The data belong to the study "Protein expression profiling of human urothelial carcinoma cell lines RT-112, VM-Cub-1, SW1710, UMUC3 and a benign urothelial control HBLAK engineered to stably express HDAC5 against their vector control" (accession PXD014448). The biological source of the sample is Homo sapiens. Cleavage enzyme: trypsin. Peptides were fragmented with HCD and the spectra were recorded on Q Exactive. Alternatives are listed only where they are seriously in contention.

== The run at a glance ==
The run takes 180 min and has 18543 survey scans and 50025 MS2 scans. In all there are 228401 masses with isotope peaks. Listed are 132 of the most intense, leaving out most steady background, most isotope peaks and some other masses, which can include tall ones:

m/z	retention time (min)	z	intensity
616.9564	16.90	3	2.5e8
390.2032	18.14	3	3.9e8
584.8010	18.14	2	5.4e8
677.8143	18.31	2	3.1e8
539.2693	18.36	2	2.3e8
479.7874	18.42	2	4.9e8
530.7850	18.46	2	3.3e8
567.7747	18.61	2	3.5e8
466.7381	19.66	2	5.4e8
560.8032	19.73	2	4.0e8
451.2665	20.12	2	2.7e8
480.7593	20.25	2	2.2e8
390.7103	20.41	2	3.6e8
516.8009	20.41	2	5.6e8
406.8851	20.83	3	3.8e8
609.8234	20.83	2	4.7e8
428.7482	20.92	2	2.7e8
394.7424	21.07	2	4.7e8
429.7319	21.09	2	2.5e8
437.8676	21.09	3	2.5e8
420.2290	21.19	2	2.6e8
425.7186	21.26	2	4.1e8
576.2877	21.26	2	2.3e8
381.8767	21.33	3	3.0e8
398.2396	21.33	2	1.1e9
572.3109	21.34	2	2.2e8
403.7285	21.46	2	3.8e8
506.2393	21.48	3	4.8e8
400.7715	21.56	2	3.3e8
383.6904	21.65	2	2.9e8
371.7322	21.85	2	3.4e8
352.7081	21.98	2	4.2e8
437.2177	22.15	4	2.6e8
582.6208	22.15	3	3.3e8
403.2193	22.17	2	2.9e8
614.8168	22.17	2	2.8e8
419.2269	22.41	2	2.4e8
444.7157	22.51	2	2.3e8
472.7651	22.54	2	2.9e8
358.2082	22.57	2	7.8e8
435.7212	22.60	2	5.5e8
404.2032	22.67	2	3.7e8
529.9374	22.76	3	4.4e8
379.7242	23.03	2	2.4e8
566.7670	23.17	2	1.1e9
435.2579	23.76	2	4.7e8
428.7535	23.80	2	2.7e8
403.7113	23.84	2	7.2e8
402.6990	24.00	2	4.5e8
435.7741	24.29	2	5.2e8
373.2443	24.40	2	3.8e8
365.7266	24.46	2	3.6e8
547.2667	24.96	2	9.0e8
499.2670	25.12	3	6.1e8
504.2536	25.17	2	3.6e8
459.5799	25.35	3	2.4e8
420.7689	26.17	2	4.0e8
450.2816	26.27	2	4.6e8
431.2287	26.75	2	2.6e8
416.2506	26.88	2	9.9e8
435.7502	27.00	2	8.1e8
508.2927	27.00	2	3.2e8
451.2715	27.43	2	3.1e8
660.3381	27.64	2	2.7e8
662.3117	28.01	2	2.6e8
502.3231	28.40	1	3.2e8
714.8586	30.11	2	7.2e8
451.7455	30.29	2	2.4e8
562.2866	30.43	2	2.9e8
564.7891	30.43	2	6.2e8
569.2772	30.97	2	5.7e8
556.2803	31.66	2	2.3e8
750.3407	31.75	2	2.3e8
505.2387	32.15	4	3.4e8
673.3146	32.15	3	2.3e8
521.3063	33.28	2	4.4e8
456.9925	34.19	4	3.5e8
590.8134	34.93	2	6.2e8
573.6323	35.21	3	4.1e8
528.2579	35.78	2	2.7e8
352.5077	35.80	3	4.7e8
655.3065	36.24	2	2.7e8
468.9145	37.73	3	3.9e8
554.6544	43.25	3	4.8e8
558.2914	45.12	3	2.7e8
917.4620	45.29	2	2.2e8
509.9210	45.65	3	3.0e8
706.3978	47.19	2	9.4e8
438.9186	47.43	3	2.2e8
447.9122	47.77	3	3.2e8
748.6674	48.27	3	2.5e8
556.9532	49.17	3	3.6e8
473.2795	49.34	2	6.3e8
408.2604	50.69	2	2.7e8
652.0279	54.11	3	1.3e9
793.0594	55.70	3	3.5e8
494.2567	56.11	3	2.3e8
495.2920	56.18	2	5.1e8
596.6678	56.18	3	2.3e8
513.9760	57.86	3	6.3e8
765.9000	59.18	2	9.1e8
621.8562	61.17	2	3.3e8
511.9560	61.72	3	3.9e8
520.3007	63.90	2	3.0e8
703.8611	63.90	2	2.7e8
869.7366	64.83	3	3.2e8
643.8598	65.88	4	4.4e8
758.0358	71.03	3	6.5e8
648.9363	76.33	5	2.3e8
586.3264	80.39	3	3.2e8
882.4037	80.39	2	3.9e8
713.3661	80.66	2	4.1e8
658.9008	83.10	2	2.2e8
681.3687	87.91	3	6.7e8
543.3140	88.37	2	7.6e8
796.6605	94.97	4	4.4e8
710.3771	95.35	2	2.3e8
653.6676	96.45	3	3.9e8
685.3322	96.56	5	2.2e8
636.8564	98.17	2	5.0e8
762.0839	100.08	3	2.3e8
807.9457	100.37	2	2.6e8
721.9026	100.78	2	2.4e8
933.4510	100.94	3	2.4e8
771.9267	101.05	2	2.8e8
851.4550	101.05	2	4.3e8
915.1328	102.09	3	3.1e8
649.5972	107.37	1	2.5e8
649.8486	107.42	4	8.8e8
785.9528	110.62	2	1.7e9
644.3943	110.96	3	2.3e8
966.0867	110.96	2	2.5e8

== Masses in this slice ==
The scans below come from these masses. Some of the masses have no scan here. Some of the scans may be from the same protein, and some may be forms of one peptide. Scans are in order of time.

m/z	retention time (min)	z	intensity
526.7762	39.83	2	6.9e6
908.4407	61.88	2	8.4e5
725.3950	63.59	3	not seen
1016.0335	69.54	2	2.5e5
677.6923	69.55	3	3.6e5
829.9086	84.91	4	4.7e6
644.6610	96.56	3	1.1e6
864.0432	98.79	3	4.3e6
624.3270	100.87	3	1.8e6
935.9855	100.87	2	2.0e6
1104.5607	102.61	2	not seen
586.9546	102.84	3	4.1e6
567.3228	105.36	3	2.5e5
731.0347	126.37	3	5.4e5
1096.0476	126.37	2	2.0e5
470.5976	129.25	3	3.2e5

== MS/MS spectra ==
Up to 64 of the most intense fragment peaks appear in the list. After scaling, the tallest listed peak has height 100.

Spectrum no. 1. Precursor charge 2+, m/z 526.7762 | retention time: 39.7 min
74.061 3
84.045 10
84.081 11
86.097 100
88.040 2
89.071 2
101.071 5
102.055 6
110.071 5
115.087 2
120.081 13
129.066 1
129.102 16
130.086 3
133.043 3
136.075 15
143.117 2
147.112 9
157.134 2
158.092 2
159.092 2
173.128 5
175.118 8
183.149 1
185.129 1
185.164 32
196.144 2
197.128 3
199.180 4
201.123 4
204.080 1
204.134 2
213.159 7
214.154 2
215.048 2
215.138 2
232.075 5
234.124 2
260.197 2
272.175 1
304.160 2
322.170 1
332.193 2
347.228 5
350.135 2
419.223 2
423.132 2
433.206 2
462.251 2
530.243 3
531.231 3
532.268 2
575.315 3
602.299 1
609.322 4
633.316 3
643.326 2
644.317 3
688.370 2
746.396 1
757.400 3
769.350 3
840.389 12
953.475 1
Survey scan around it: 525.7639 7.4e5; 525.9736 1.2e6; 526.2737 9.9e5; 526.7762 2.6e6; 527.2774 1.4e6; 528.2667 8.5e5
Match: VIAC[Carbamidomethyl]FDSLK
Confidence in the match: 99%
Protein: Muscleblind-like protein 1 (MBNL1, Q9NR56) (or a close relative)
Identified fragments:
74.061 3 n/a
84.045 10 n/a
84.081 11 imm. K-NH3
86.097 100 imm. L/I
88.040 2 imm. D
89.071 2 n/a
101.071 5 n/a
102.055 6 n/a
110.071 5 n/a
115.087 2 n/a
120.081 13 imm. F
129.066 1 n/a
129.102 16 y1-H2O
130.086 3 y1-NH3
133.043 3 imm. C(cam)
136.075 15 n/a
143.117 2 n/a
147.112 9 y1
157.134 2 int. IA-CO
158.092 2 n/a
159.092 2 n/a
173.128 5 int. SL-CO
175.118 8 n/a
183.149 1 n/a
185.129 1 int. IA
185.164 32 a2
196.144 2 n/a
197.128 3 n/a
199.180 4 n/a
201.123 4 int. SL
204.080 1 int. AC[Carbamidomethyl]-CO
204.134 2 n/a
213.159 7 b2
214.154 2 n/a
215.048 2 n/a
215.138 2 n/a
232.075 5 int. AC[Carbamidomethyl]
234.124 2 n/a
260.197 2 y2
272.175 1 n/a
304.160 2 n/a
322.170 1 n/a
332.193 2 n/a
347.228 5 y3
350.135 2 int. FDS
419.223 2 n/a
423.132 2 int. C[Carbamidomethyl]FD
433.206 2 n/a
462.251 2 y4
530.243 3 n/a
531.231 3 n/a
532.268 2 n/a
575.315 3 n/a
602.299 1 n/a
609.322 4 y5
633.316 3 n/a
643.326 2 n/a
644.317 3 n/a
688.370 2 n/a
746.396 1 n/a
757.400 3 n/a
769.350 3 y6
840.389 12 y7
953.475 1 y8

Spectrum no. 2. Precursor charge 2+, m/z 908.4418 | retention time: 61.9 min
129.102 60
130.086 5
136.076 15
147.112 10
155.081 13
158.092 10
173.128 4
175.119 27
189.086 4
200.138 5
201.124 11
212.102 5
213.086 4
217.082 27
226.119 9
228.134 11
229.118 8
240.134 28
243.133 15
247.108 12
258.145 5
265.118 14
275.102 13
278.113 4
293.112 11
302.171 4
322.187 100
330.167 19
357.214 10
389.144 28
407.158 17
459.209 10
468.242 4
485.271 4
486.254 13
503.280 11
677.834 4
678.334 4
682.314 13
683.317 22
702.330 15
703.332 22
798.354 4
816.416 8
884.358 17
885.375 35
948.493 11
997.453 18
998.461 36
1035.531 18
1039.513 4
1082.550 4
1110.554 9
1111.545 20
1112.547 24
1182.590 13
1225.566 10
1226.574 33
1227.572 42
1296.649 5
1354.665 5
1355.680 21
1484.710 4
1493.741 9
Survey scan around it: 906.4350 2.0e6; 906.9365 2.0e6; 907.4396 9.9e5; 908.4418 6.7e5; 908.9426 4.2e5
Match: EYNLNFSGSSTIQEVK
Confidence in the match: 99%
Protein: FAS-associated factor 1 (FAF1, Q9UNN5)
Identified fragments:
129.102 60 y1-H2O
130.086 5 y1-NH3
136.076 15 imm. Y
147.112 10 y1
155.081 13 n/a
158.092 10 n/a
173.128 4 n/a
175.119 27 n/a
189.086 4 n/a
200.138 5 n/a
201.124 11 n/a
212.102 5 n/a
213.086 4 n/a
217.082 27 n/a
226.119 9 n/a
228.134 11 n/a
229.118 8 n/a
240.134 28 n/a
243.133 15 n/a
247.108 12 n/a
258.145 5 n/a
265.118 14 a2
275.102 13 b2-H2O
278.113 4 n/a
293.112 11 b2
302.171 4 int. STI
322.187 100 n/a
330.167 19 n/a
357.214 10 y3-H2O
389.144 28 b3-H2O
407.158 17 b3
459.209 10 n/a
468.242 4 n/a
485.271 4 y4-H2O
486.254 13 y4-NH3
503.280 11 y4
677.834 4 n/a
678.334 4 n/a
682.314 13 n/a
683.317 22 n/a
702.330 15 n/a
703.332 22 n/a
798.354 4 n/a
816.416 8 n/a
884.358 17 n/a
885.375 35 n/a
948.493 11 y9
997.453 18 n/a
998.461 36 n/a
1035.531 18 y10
1039.513 4 n/a
1082.550 4 n/a
1110.554 9 n/a
1111.545 20 n/a
1112.547 24 n/a
1182.590 13 y11
1225.566 10 n/a
1226.574 33 n/a
1227.572 42 n/a
1296.649 5 y12
1354.665 5 n/a
1355.680 21 n/a
1484.710 4 n/a
1493.741 9 n/a

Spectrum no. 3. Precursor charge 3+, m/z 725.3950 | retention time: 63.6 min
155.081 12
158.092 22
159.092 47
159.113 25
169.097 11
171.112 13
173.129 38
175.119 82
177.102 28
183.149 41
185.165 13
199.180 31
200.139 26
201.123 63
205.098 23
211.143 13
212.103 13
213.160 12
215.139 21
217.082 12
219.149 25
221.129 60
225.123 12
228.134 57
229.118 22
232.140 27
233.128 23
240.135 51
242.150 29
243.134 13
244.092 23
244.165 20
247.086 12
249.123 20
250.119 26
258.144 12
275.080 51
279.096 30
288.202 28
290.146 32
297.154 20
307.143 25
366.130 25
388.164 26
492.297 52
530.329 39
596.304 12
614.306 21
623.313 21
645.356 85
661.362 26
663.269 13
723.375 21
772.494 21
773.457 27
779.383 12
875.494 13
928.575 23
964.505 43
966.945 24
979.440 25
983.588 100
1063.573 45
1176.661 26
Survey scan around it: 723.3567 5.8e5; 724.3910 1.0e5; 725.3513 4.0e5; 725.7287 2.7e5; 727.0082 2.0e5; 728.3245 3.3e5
Match: EKENLSYDLVPLKN[Deamidated]GGVGIK
Confidence in the match: 90%
Protein: Heat shock protein 105 kDa (HSPH1, Q92598)
Identified fragments:
155.081 12 n/a
158.092 22 n/a
159.092 47 n/a
159.113 25 y3++
169.097 11 n/a
171.112 13 n/a
173.129 38 n/a
175.119 82 n/a
177.102 28 n/a
183.149 41 n/a
185.165 13 n/a
199.180 31 n/a
200.139 26 n/a
201.123 63 n/a
205.098 23 n/a
211.143 13 n/a
212.103 13 n/a
213.160 12 n/a
215.139 21 n/a
217.082 12 n/a
219.149 25 n/a
221.129 60 n/a
225.123 12 n/a
228.134 57 n/a
229.118 22 n/a
232.140 27 n/a
233.128 23 n/a
240.135 51 b2-H2O
242.150 29 n/a
243.134 13 n/a
244.092 23 n/a
244.165 20 n/a
247.086 12 n/a
249.123 20 n/a
250.119 26 n/a
258.144 12 b2
275.080 51 n/a
279.096 30 n/a
288.202 28 n/a
290.146 32 n/a
297.154 20 n/a
307.143 25 n/a
366.130 25 int. SYD
388.164 26 n/a
492.297 52 y10++
530.329 39 y6
596.304 12 b10++
614.306 21 b5
623.313 21 n/a
645.356 85 y7
661.362 26 n/a
663.269 13 n/a
723.375 21 n/a
772.494 21 n/a
773.457 27 y8
779.383 12 n/a
875.494 13 n/a
928.575 23 n/a
964.505 43 n/a
966.945 24 n/a
979.440 25 b8
983.588 100 y10
1063.573 45 n/a
1176.661 26 n/a

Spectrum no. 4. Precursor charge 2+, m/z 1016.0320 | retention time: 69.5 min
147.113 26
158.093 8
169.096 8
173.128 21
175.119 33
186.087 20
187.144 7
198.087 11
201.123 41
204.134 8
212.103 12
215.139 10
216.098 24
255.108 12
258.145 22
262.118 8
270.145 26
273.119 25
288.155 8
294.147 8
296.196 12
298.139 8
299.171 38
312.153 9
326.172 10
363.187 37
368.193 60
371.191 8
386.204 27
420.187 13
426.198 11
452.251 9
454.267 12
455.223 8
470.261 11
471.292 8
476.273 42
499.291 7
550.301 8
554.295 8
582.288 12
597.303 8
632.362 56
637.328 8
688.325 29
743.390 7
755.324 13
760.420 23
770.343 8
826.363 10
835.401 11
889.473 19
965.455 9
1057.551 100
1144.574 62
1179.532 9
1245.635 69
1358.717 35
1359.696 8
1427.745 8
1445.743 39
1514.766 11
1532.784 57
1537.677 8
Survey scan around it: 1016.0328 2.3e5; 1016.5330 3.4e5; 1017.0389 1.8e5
Match: IGQSLSSLTSPAEQGVLSEK
Confidence in the match: 99%
Protein: Isoform 2 of Microtubule-actin cross-linking factor 1, isoforms 1/2/3/4/5 (MACF1, Q9UPN3-2) (or a close relative)
Identified fragments:
147.113 26 y1
158.093 8 int. GQ-CO
169.096 8 int. PA
173.128 21 int. SL-CO
175.119 33 n/a
186.087 20 int. GQ
187.144 7 int. LT-CO
198.087 11 int. QS-H2O
201.123 41 int. SL
204.134 8 n/a
212.103 12 n/a
215.139 10 int. LT
216.098 24 int. QS
255.108 12 int. GQS-H2O
258.145 22 y2-H2O
262.118 8 n/a
270.145 26 int. SLS-H2O
273.119 25 int. GQS
288.155 8 int. SLS
294.147 8 n/a
296.196 12 n/a
298.139 8 int. PAE
299.171 38 b3
312.153 9 n/a
326.172 10 n/a
363.187 37 y3
368.193 60 b4-H2O
371.191 8 n/a
386.204 27 b4
420.187 13 n/a
426.198 11 int. PAEQ
452.251 9 n/a
454.267 12 n/a
455.223 8 n/a
470.261 11 n/a
471.292 8 a5
476.273 42 y4
499.291 7 b5
550.301 8 n/a
554.295 8 n/a
582.288 12 int. PAEQGV
597.303 8 n/a
632.362 56 y6
637.328 8 n/a
688.325 29 n/a
743.390 7 y7-NH3
755.324 13 n/a
760.420 23 y7
770.343 8 n/a
826.363 10 n/a
835.401 11 n/a
889.473 19 y8
965.455 9 n/a
1057.551 100 y10
1144.574 62 y11
1179.532 9 n/a
1245.635 69 y12
1358.717 35 y13
1359.696 8 n/a
1427.745 8 y14-H2O
1445.743 39 y14
1514.766 11 y15-H2O
1532.784 57 y15
1537.677 8 n/a

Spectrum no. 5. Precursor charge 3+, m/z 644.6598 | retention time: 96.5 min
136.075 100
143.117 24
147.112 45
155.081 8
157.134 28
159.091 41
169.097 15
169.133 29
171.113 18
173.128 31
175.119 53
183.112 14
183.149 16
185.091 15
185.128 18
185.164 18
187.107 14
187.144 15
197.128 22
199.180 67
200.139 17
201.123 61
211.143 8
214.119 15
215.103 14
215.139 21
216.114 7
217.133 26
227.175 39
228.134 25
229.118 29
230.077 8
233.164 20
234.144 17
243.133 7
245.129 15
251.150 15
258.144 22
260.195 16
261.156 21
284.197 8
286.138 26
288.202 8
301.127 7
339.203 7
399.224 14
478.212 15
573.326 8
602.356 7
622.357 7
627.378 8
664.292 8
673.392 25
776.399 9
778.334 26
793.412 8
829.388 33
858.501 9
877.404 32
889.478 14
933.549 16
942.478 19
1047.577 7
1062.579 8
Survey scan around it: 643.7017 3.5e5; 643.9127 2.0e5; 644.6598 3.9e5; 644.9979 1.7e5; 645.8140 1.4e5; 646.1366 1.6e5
Match: IKDDLEDLIVNWDESK
Confidence in the match: 99%
Protein: Protein ECT2 (ECT2, Q9H8V3)
Identified fragments:
136.075 100 n/a
143.117 24 n/a
147.112 45 y1
155.081 8 n/a
157.134 28 n/a
159.091 41 imm. W
169.097 15 n/a
169.133 29 n/a
171.113 18 n/a
173.128 31 n/a
175.119 53 n/a
183.112 14 n/a
183.149 16 n/a
185.091 15 n/a
185.128 18 n/a
185.164 18 n/a
187.107 14 n/a
187.144 15 n/a
197.128 22 n/a
199.180 67 n/a
200.139 17 n/a
201.123 61 n/a
211.143 8 n/a
214.119 15 n/a
215.103 14 n/a
215.139 21 n/a
216.114 7 n/a
217.133 26 n/a
227.175 39 n/a
228.134 25 n/a
229.118 29 n/a
230.077 8 n/a
233.164 20 n/a
234.144 17 y2
243.133 7 n/a
245.129 15 n/a
251.150 15 n/a
258.144 22 n/a
260.195 16 n/a
261.156 21 n/a
284.197 8 n/a
286.138 26 n/a
288.202 8 n/a
301.127 7 n/a
339.203 7 b3-H2O
399.224 14 n/a
478.212 15 y4
573.326 8 n/a
602.356 7 n/a
622.357 7 n/a
627.378 8 n/a
664.292 8 y5
673.392 25 n/a
776.399 9 n/a
778.334 26 y6
793.412 8 n/a
829.388 33 b7
858.501 9 n/a
877.404 32 y7
889.478 14 n/a
933.549 16 n/a
942.478 19 b8
1047.577 7 n/a
1062.579 8 n/a

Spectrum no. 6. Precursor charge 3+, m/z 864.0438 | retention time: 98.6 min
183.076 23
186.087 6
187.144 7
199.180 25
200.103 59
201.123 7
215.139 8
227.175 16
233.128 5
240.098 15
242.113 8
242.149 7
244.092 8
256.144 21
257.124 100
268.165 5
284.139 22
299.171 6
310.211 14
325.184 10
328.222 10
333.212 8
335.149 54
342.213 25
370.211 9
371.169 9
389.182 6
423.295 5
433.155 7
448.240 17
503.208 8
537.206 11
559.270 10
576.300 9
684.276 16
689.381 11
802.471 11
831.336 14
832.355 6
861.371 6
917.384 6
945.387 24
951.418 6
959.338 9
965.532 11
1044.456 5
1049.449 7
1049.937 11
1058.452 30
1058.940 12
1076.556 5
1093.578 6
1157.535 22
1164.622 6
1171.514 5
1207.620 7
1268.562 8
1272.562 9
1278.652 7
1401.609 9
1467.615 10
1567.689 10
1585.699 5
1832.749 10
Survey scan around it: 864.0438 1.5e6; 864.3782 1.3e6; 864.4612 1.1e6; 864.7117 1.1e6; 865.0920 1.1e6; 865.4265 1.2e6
Match: unknown

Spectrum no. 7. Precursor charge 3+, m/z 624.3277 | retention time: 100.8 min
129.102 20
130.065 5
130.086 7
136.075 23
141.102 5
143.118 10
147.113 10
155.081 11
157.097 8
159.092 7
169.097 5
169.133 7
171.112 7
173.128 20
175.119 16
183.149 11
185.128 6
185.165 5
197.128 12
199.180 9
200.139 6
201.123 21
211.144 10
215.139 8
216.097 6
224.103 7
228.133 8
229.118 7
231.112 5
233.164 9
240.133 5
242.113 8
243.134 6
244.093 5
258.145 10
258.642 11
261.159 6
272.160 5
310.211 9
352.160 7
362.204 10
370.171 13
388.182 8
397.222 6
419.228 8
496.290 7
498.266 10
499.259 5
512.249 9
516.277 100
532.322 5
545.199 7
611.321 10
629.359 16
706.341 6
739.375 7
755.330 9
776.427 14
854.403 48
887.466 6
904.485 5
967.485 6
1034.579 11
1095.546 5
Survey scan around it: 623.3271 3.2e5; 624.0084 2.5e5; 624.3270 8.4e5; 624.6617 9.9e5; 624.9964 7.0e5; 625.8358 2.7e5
Match: VPIWDQDIQFLPGSQK
Confidence in the match: 99%
Protein: WD repeat-containing protein 74 (WDR74, Q6RFH5)
Identified fragments:
129.102 20 y1-H2O
130.065 5 n/a
130.086 7 y1-NH3
136.075 23 n/a
141.102 5 n/a
143.118 10 n/a
147.113 10 y1
155.081 11 int. PG
157.097 8 n/a
159.092 7 imm. W
169.097 5 n/a
169.133 7 a2
171.112 7 n/a
173.128 20 n/a
175.119 16 n/a
183.149 11 int. PI-CO
185.128 6 n/a
185.165 5 n/a
197.128 12 b2
199.180 9 n/a
200.139 6 n/a
201.123 21 int. DI-CO
211.144 10 int. PI
215.139 8 n/a
216.097 6 int. SQ
224.103 7 int. PGS-H2O
228.133 8 n/a
229.118 7 int. DI
231.112 5 n/a
233.164 9 int. FL-CO
240.133 5 n/a
242.113 8 int. PGS
243.134 6 n/a
244.093 5 int. DQ
258.145 10 y2-NH3
258.642 11 y5++
261.159 6 int. FL
272.160 5 n/a
310.211 9 b3
352.160 7 n/a
362.204 10 y3
370.171 13 int. PGSQ
388.182 8 n/a
397.222 6 int. PIW
419.228 8 y4
496.290 7 b4
498.266 10 y5-H2O
499.259 5 n/a
512.249 9 int. PIWD
516.277 100 y5
532.322 5 n/a
545.199 7 int. WDQD
611.321 10 b5
629.359 16 y6
706.341 6 n/a
739.375 7 b6
755.330 9 int. PIWDQD
776.427 14 y7
854.403 48 b7
887.466 6 y8-NH3
904.485 5 y8
967.485 6 b8
1034.579 11 n/a
1095.546 5 b9

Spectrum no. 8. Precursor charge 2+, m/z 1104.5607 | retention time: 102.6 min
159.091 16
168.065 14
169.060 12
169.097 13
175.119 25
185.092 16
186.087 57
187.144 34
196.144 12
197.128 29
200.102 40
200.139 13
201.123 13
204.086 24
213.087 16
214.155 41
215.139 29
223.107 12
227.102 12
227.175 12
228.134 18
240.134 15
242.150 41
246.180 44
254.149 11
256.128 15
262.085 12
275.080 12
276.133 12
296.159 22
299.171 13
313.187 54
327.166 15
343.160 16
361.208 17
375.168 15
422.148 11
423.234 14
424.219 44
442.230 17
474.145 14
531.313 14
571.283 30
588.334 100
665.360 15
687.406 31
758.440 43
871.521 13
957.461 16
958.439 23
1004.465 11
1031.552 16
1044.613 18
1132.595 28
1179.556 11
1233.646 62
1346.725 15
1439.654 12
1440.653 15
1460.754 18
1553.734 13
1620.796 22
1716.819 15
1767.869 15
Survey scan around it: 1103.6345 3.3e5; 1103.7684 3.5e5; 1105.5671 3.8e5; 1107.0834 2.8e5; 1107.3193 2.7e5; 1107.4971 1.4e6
Match: QLAQFC[Carbamidomethyl]NITTC[Carbamidomethyl]LAVGGLDVK
Confidence in the match: 99%
Protein: Probable ATP-dependent RNA helicase DDX27 (DDX27, Q96GQ7)
Identified fragments:
159.091 16 n/a
168.065 14 n/a
169.060 12 n/a
169.097 13 n/a
175.119 25 n/a
185.092 16 n/a
186.087 57 n/a
187.144 34 int. IT-CO
196.144 12 n/a
197.128 29 int. IT-H2O
200.102 40 int. AQ
200.139 13 int. NI-CO
201.123 13 n/a
204.086 24 n/a
213.087 16 n/a
214.155 41 a2
215.139 29 int. IT
223.107 12 n/a
227.102 12 n/a
227.175 12 n/a
228.134 18 int. NI
240.134 15 n/a
242.150 41 b2
246.180 44 y2
254.149 11 n/a
256.128 15 n/a
262.085 12 int. TC[Carbamidomethyl]
275.080 12 int. C[Carbamidomethyl]N
276.133 12 int. QF
296.159 22 b3-NH3
299.171 13 n/a
313.187 54 b3
327.166 15 n/a
343.160 16 int. GGLD
361.208 17 y3
375.168 15 int. TC[Carbamidomethyl]L
422.148 11 int. FC[Carbamidomethyl]N
423.234 14 b4-H2O
424.219 44 b4-NH3
442.230 17 n/a
474.145 14 n/a
531.313 14 y5
571.283 30 b5-NH3
588.334 100 y6
665.360 15 y13-NH3++
687.406 31 y7
758.440 43 y8
871.521 13 y9
957.461 16 b8-H2O
958.439 23 b8-NH3
1004.465 11 n/a
1031.552 16 y10
1044.613 18 n/a
1132.595 28 y11
1179.556 11 n/a
1233.646 62 y12
1346.725 15 y13
1439.654 12 n/a
1440.653 15 n/a
1460.754 18 n/a
1553.734 13 n/a
1620.796 22 b14
1716.819 15 b16-H2O
1767.869 15 y16

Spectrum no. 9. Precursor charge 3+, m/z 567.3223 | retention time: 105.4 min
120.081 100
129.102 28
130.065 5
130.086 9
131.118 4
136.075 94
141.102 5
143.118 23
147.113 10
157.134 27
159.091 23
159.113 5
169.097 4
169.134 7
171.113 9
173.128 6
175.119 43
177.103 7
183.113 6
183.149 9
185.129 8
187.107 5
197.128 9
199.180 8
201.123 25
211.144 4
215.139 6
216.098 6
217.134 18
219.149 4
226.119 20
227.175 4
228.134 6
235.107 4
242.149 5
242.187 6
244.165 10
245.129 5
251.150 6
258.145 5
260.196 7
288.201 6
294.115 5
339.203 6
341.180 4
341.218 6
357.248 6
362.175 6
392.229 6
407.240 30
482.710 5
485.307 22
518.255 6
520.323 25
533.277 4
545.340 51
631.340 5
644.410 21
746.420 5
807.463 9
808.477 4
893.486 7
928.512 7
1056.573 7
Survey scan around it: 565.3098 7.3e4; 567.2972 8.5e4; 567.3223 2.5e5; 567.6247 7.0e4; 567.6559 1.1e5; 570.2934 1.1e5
Match: [Carbamidomethyl]-VLHIPEFYVGSILR
Confidence in the match: 45%
Runners-up: VLH[Carbamidomethyl]IPEFYVGSILR (confidence 25%); other (confidence 30%)
The site of the modification is ambiguous.
Protein: Large ribosomal subunit protein bL19m (MRPL19, P49406), if the peptide is right
Identified fragments for the leading candidate:
120.081 100 imm. F
129.102 28 a1
130.065 5 n/a
130.086 9 n/a
131.118 4 n/a
136.075 94 imm. Y
141.102 5 n/a
143.118 23 n/a
147.113 10 n/a
157.134 27 n/a
159.091 23 n/a
159.113 5 n/a
169.097 4 n/a
169.134 7 n/a
171.113 9 n/a
173.128 6 int. SI-CO
175.119 43 y1
177.103 7 n/a
183.113 6 int. SI-H2O
183.149 9 int. IP-CO
185.129 8 n/a
187.107 5 n/a
197.128 9 n/a
199.180 8 int. IL-CO
201.123 25 int. SI
211.144 4 int. IP
215.139 6 n/a
216.098 6 n/a
217.134 18 n/a
219.149 4 n/a
226.119 20 n/a
227.175 4 int. IL
228.134 6 n/a
235.107 4 n/a
242.149 5 n/a
242.187 6 a2
244.165 10 n/a
245.129 5 n/a
251.150 6 int. LH
258.145 5 int. GSI
260.196 7 n/a
288.201 6 y2
294.115 5 n/a
339.203 6 n/a
341.180 4 n/a
341.218 6 n/a
357.248 6 n/a
362.175 6 n/a
392.229 6 n/a
407.240 30 b3
482.710 5 n/a
485.307 22 n/a
518.255 6 n/a
520.323 25 b4
533.277 4 n/a
545.340 51 y5
631.340 5 n/a
644.410 21 y6
746.420 5 b6
807.463 9 y7
808.477 4 n/a
893.486 7 b7
928.512 7 n/a
1056.573 7 n/a

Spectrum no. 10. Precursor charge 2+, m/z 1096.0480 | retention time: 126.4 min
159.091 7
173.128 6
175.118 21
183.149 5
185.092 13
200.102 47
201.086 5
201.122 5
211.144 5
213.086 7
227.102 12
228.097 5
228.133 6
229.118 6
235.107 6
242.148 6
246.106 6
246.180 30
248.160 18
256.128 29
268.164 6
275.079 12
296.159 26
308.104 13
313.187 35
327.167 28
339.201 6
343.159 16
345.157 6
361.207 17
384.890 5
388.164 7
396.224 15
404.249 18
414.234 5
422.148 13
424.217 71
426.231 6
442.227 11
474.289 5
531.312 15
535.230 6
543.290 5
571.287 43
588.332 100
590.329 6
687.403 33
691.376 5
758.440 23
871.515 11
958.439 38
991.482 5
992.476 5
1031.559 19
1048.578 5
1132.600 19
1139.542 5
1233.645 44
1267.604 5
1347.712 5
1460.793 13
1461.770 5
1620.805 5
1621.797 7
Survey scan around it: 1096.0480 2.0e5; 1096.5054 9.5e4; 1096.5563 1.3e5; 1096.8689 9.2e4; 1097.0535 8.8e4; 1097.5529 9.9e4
Relative to scan 8, the neutral mass is about 17.03 Da lighter. The peaks in common include scan 8's y5, y6, y7, y8, y9, y10, y11 and y12. Shifted by that mass: that scan's b3 to 296.159.
Match: [Gln->pyro-Glu]-QLAQFC[Carbamidomethyl]NITTC[Carbamidomethyl]LAVGGLDVK
Confidence in the match: 99%
Protein: Probable ATP-dependent RNA helicase DDX27 (DDX27, Q96GQ7)
Identified fragments:
159.091 7 n/a
173.128 6 n/a
175.118 21 n/a
183.149 5 n/a
185.092 13 n/a
200.102 47 int. AQ
201.086 5 n/a
201.122 5 int. LD-CO
211.144 5 n/a
213.086 7 n/a
227.102 12 n/a
228.097 5 n/a
228.133 6 int. NI
229.118 6 int. LD
235.107 6 n/a
242.148 6 n/a
246.106 6 n/a
246.180 30 y2
248.160 18 n/a
256.128 29 n/a
268.164 6 a3
275.079 12 int. C[Carbamidomethyl]N
296.159 26 b3
308.104 13 int. FC[Carbamidomethyl]
313.187 35 int. LAQ
327.167 28 n/a
339.201 6 n/a
343.159 16 int. GGLD
345.157 6 int. C[Carbamidomethyl]LA
361.207 17 y3
384.890 5 n/a
388.164 7 int. C[Carbamidomethyl]NI
396.224 15 a4
404.249 18 n/a
414.234 5 n/a
422.148 13 int. FC[Carbamidomethyl]N
424.217 71 b4
426.231 6 n/a
442.227 11 n/a
474.289 5 y4
531.312 15 y5
535.230 6 int. FC[Carbamidomethyl]NI
543.290 5 a5
571.287 43 b5
588.332 100 y6
590.329 6 n/a
687.403 33 y7
691.376 5 n/a
758.440 23 y8
871.515 11 y9
958.439 38 b8
991.482 5 n/a
992.476 5 n/a
1031.559 19 y10
1048.578 5 n/a
1132.600 19 y11
1139.542 5 n/a
1233.645 44 y12
1267.604 5 n/a
1347.712 5 n/a
1460.793 13 n/a
1461.770 5 n/a
1620.805 5 y15
1621.797 7 y15 13C

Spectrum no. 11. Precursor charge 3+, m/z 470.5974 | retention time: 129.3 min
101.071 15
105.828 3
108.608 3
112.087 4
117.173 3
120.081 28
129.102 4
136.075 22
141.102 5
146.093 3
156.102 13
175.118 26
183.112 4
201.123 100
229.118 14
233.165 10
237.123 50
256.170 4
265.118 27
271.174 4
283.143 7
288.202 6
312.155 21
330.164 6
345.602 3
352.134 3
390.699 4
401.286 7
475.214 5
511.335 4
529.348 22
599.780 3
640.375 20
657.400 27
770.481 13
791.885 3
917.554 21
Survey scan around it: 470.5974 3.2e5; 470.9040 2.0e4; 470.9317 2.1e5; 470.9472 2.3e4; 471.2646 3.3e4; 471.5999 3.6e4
Match: DITYFIQQLLR
Confidence in the match: 99%
Protein: Actin-related protein 3 (ACTR3, P61158) (or a close relative)
Identified fragments:
101.071 15 imm. Q
105.828 3 n/a
108.608 3 n/a
112.087 4 imm. R-NH3
117.173 3 n/a
120.081 28 imm. F
129.102 4 n/a
136.075 22 imm. Y
141.102 5 n/a
146.093 3 n/a
156.102 13 n/a
175.118 26 y1
183.112 4 n/a
201.123 100 a2
229.118 14 b2
233.165 10 n/a
237.123 50 int. TY-CO
256.170 4 n/a
265.118 27 int. TY
271.174 4 y2-NH3
283.143 7 n/a
288.202 6 y2
312.155 21 b3-H2O
330.164 6 b3
345.602 3 n/a
352.134 3 n/a
390.699 4 n/a
401.286 7 y3
475.214 5 b4-H2O
511.335 4 y4-H2O
529.348 22 y4
599.780 3 n/a
640.375 20 y5-NH3
657.400 27 y5
770.481 13 y6
791.885 3 n/a
917.554 21 y7

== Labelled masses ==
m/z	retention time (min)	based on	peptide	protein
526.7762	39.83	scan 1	VIAC[Carbamidomethyl]FDSLK	MBNL1 (or a close relative)
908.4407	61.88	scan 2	EYNLNFSGSSTIQEVK	FAF1
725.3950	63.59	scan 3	EKENLSYDLVPLKN[Deamidated]GGVGIK	HSPH1
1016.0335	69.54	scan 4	IGQSLSSLTSPAEQGVLSEK	MACF1 (or a close relative)
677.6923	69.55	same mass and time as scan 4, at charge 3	IGQSLSSLTSPAEQGVLSEK	MACF1 (or a close relative)
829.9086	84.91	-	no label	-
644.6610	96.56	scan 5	IKDDLEDLIVNWDESK	ECT2
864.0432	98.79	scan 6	no label	-
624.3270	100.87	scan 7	VPIWDQDIQFLPGSQK	WDR74
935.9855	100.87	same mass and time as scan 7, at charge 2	VPIWDQDIQFLPGSQK	WDR74
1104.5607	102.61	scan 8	QLAQFC[Carbamidomethyl]NITTC[Carbamidomethyl]LAVGGLDVK	DDX27
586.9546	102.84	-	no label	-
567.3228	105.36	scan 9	[Carbamidomethyl]-VLHIPEFYVGSILR (only a guess)	MRPL19, if the peptide is right
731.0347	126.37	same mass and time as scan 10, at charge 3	[Gln->pyro-Glu]-QLAQFC[Carbamidomethyl]NITTC[Carbamidomethyl]LAVGGLDVK	DDX27
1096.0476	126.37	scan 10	[Gln->pyro-Glu]-QLAQFC[Carbamidomethyl]NITTC[Carbamidomethyl]LAVGGLDVK	DDX27
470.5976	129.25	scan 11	DITYFIQQLLR	ACTR3 (or a close relative)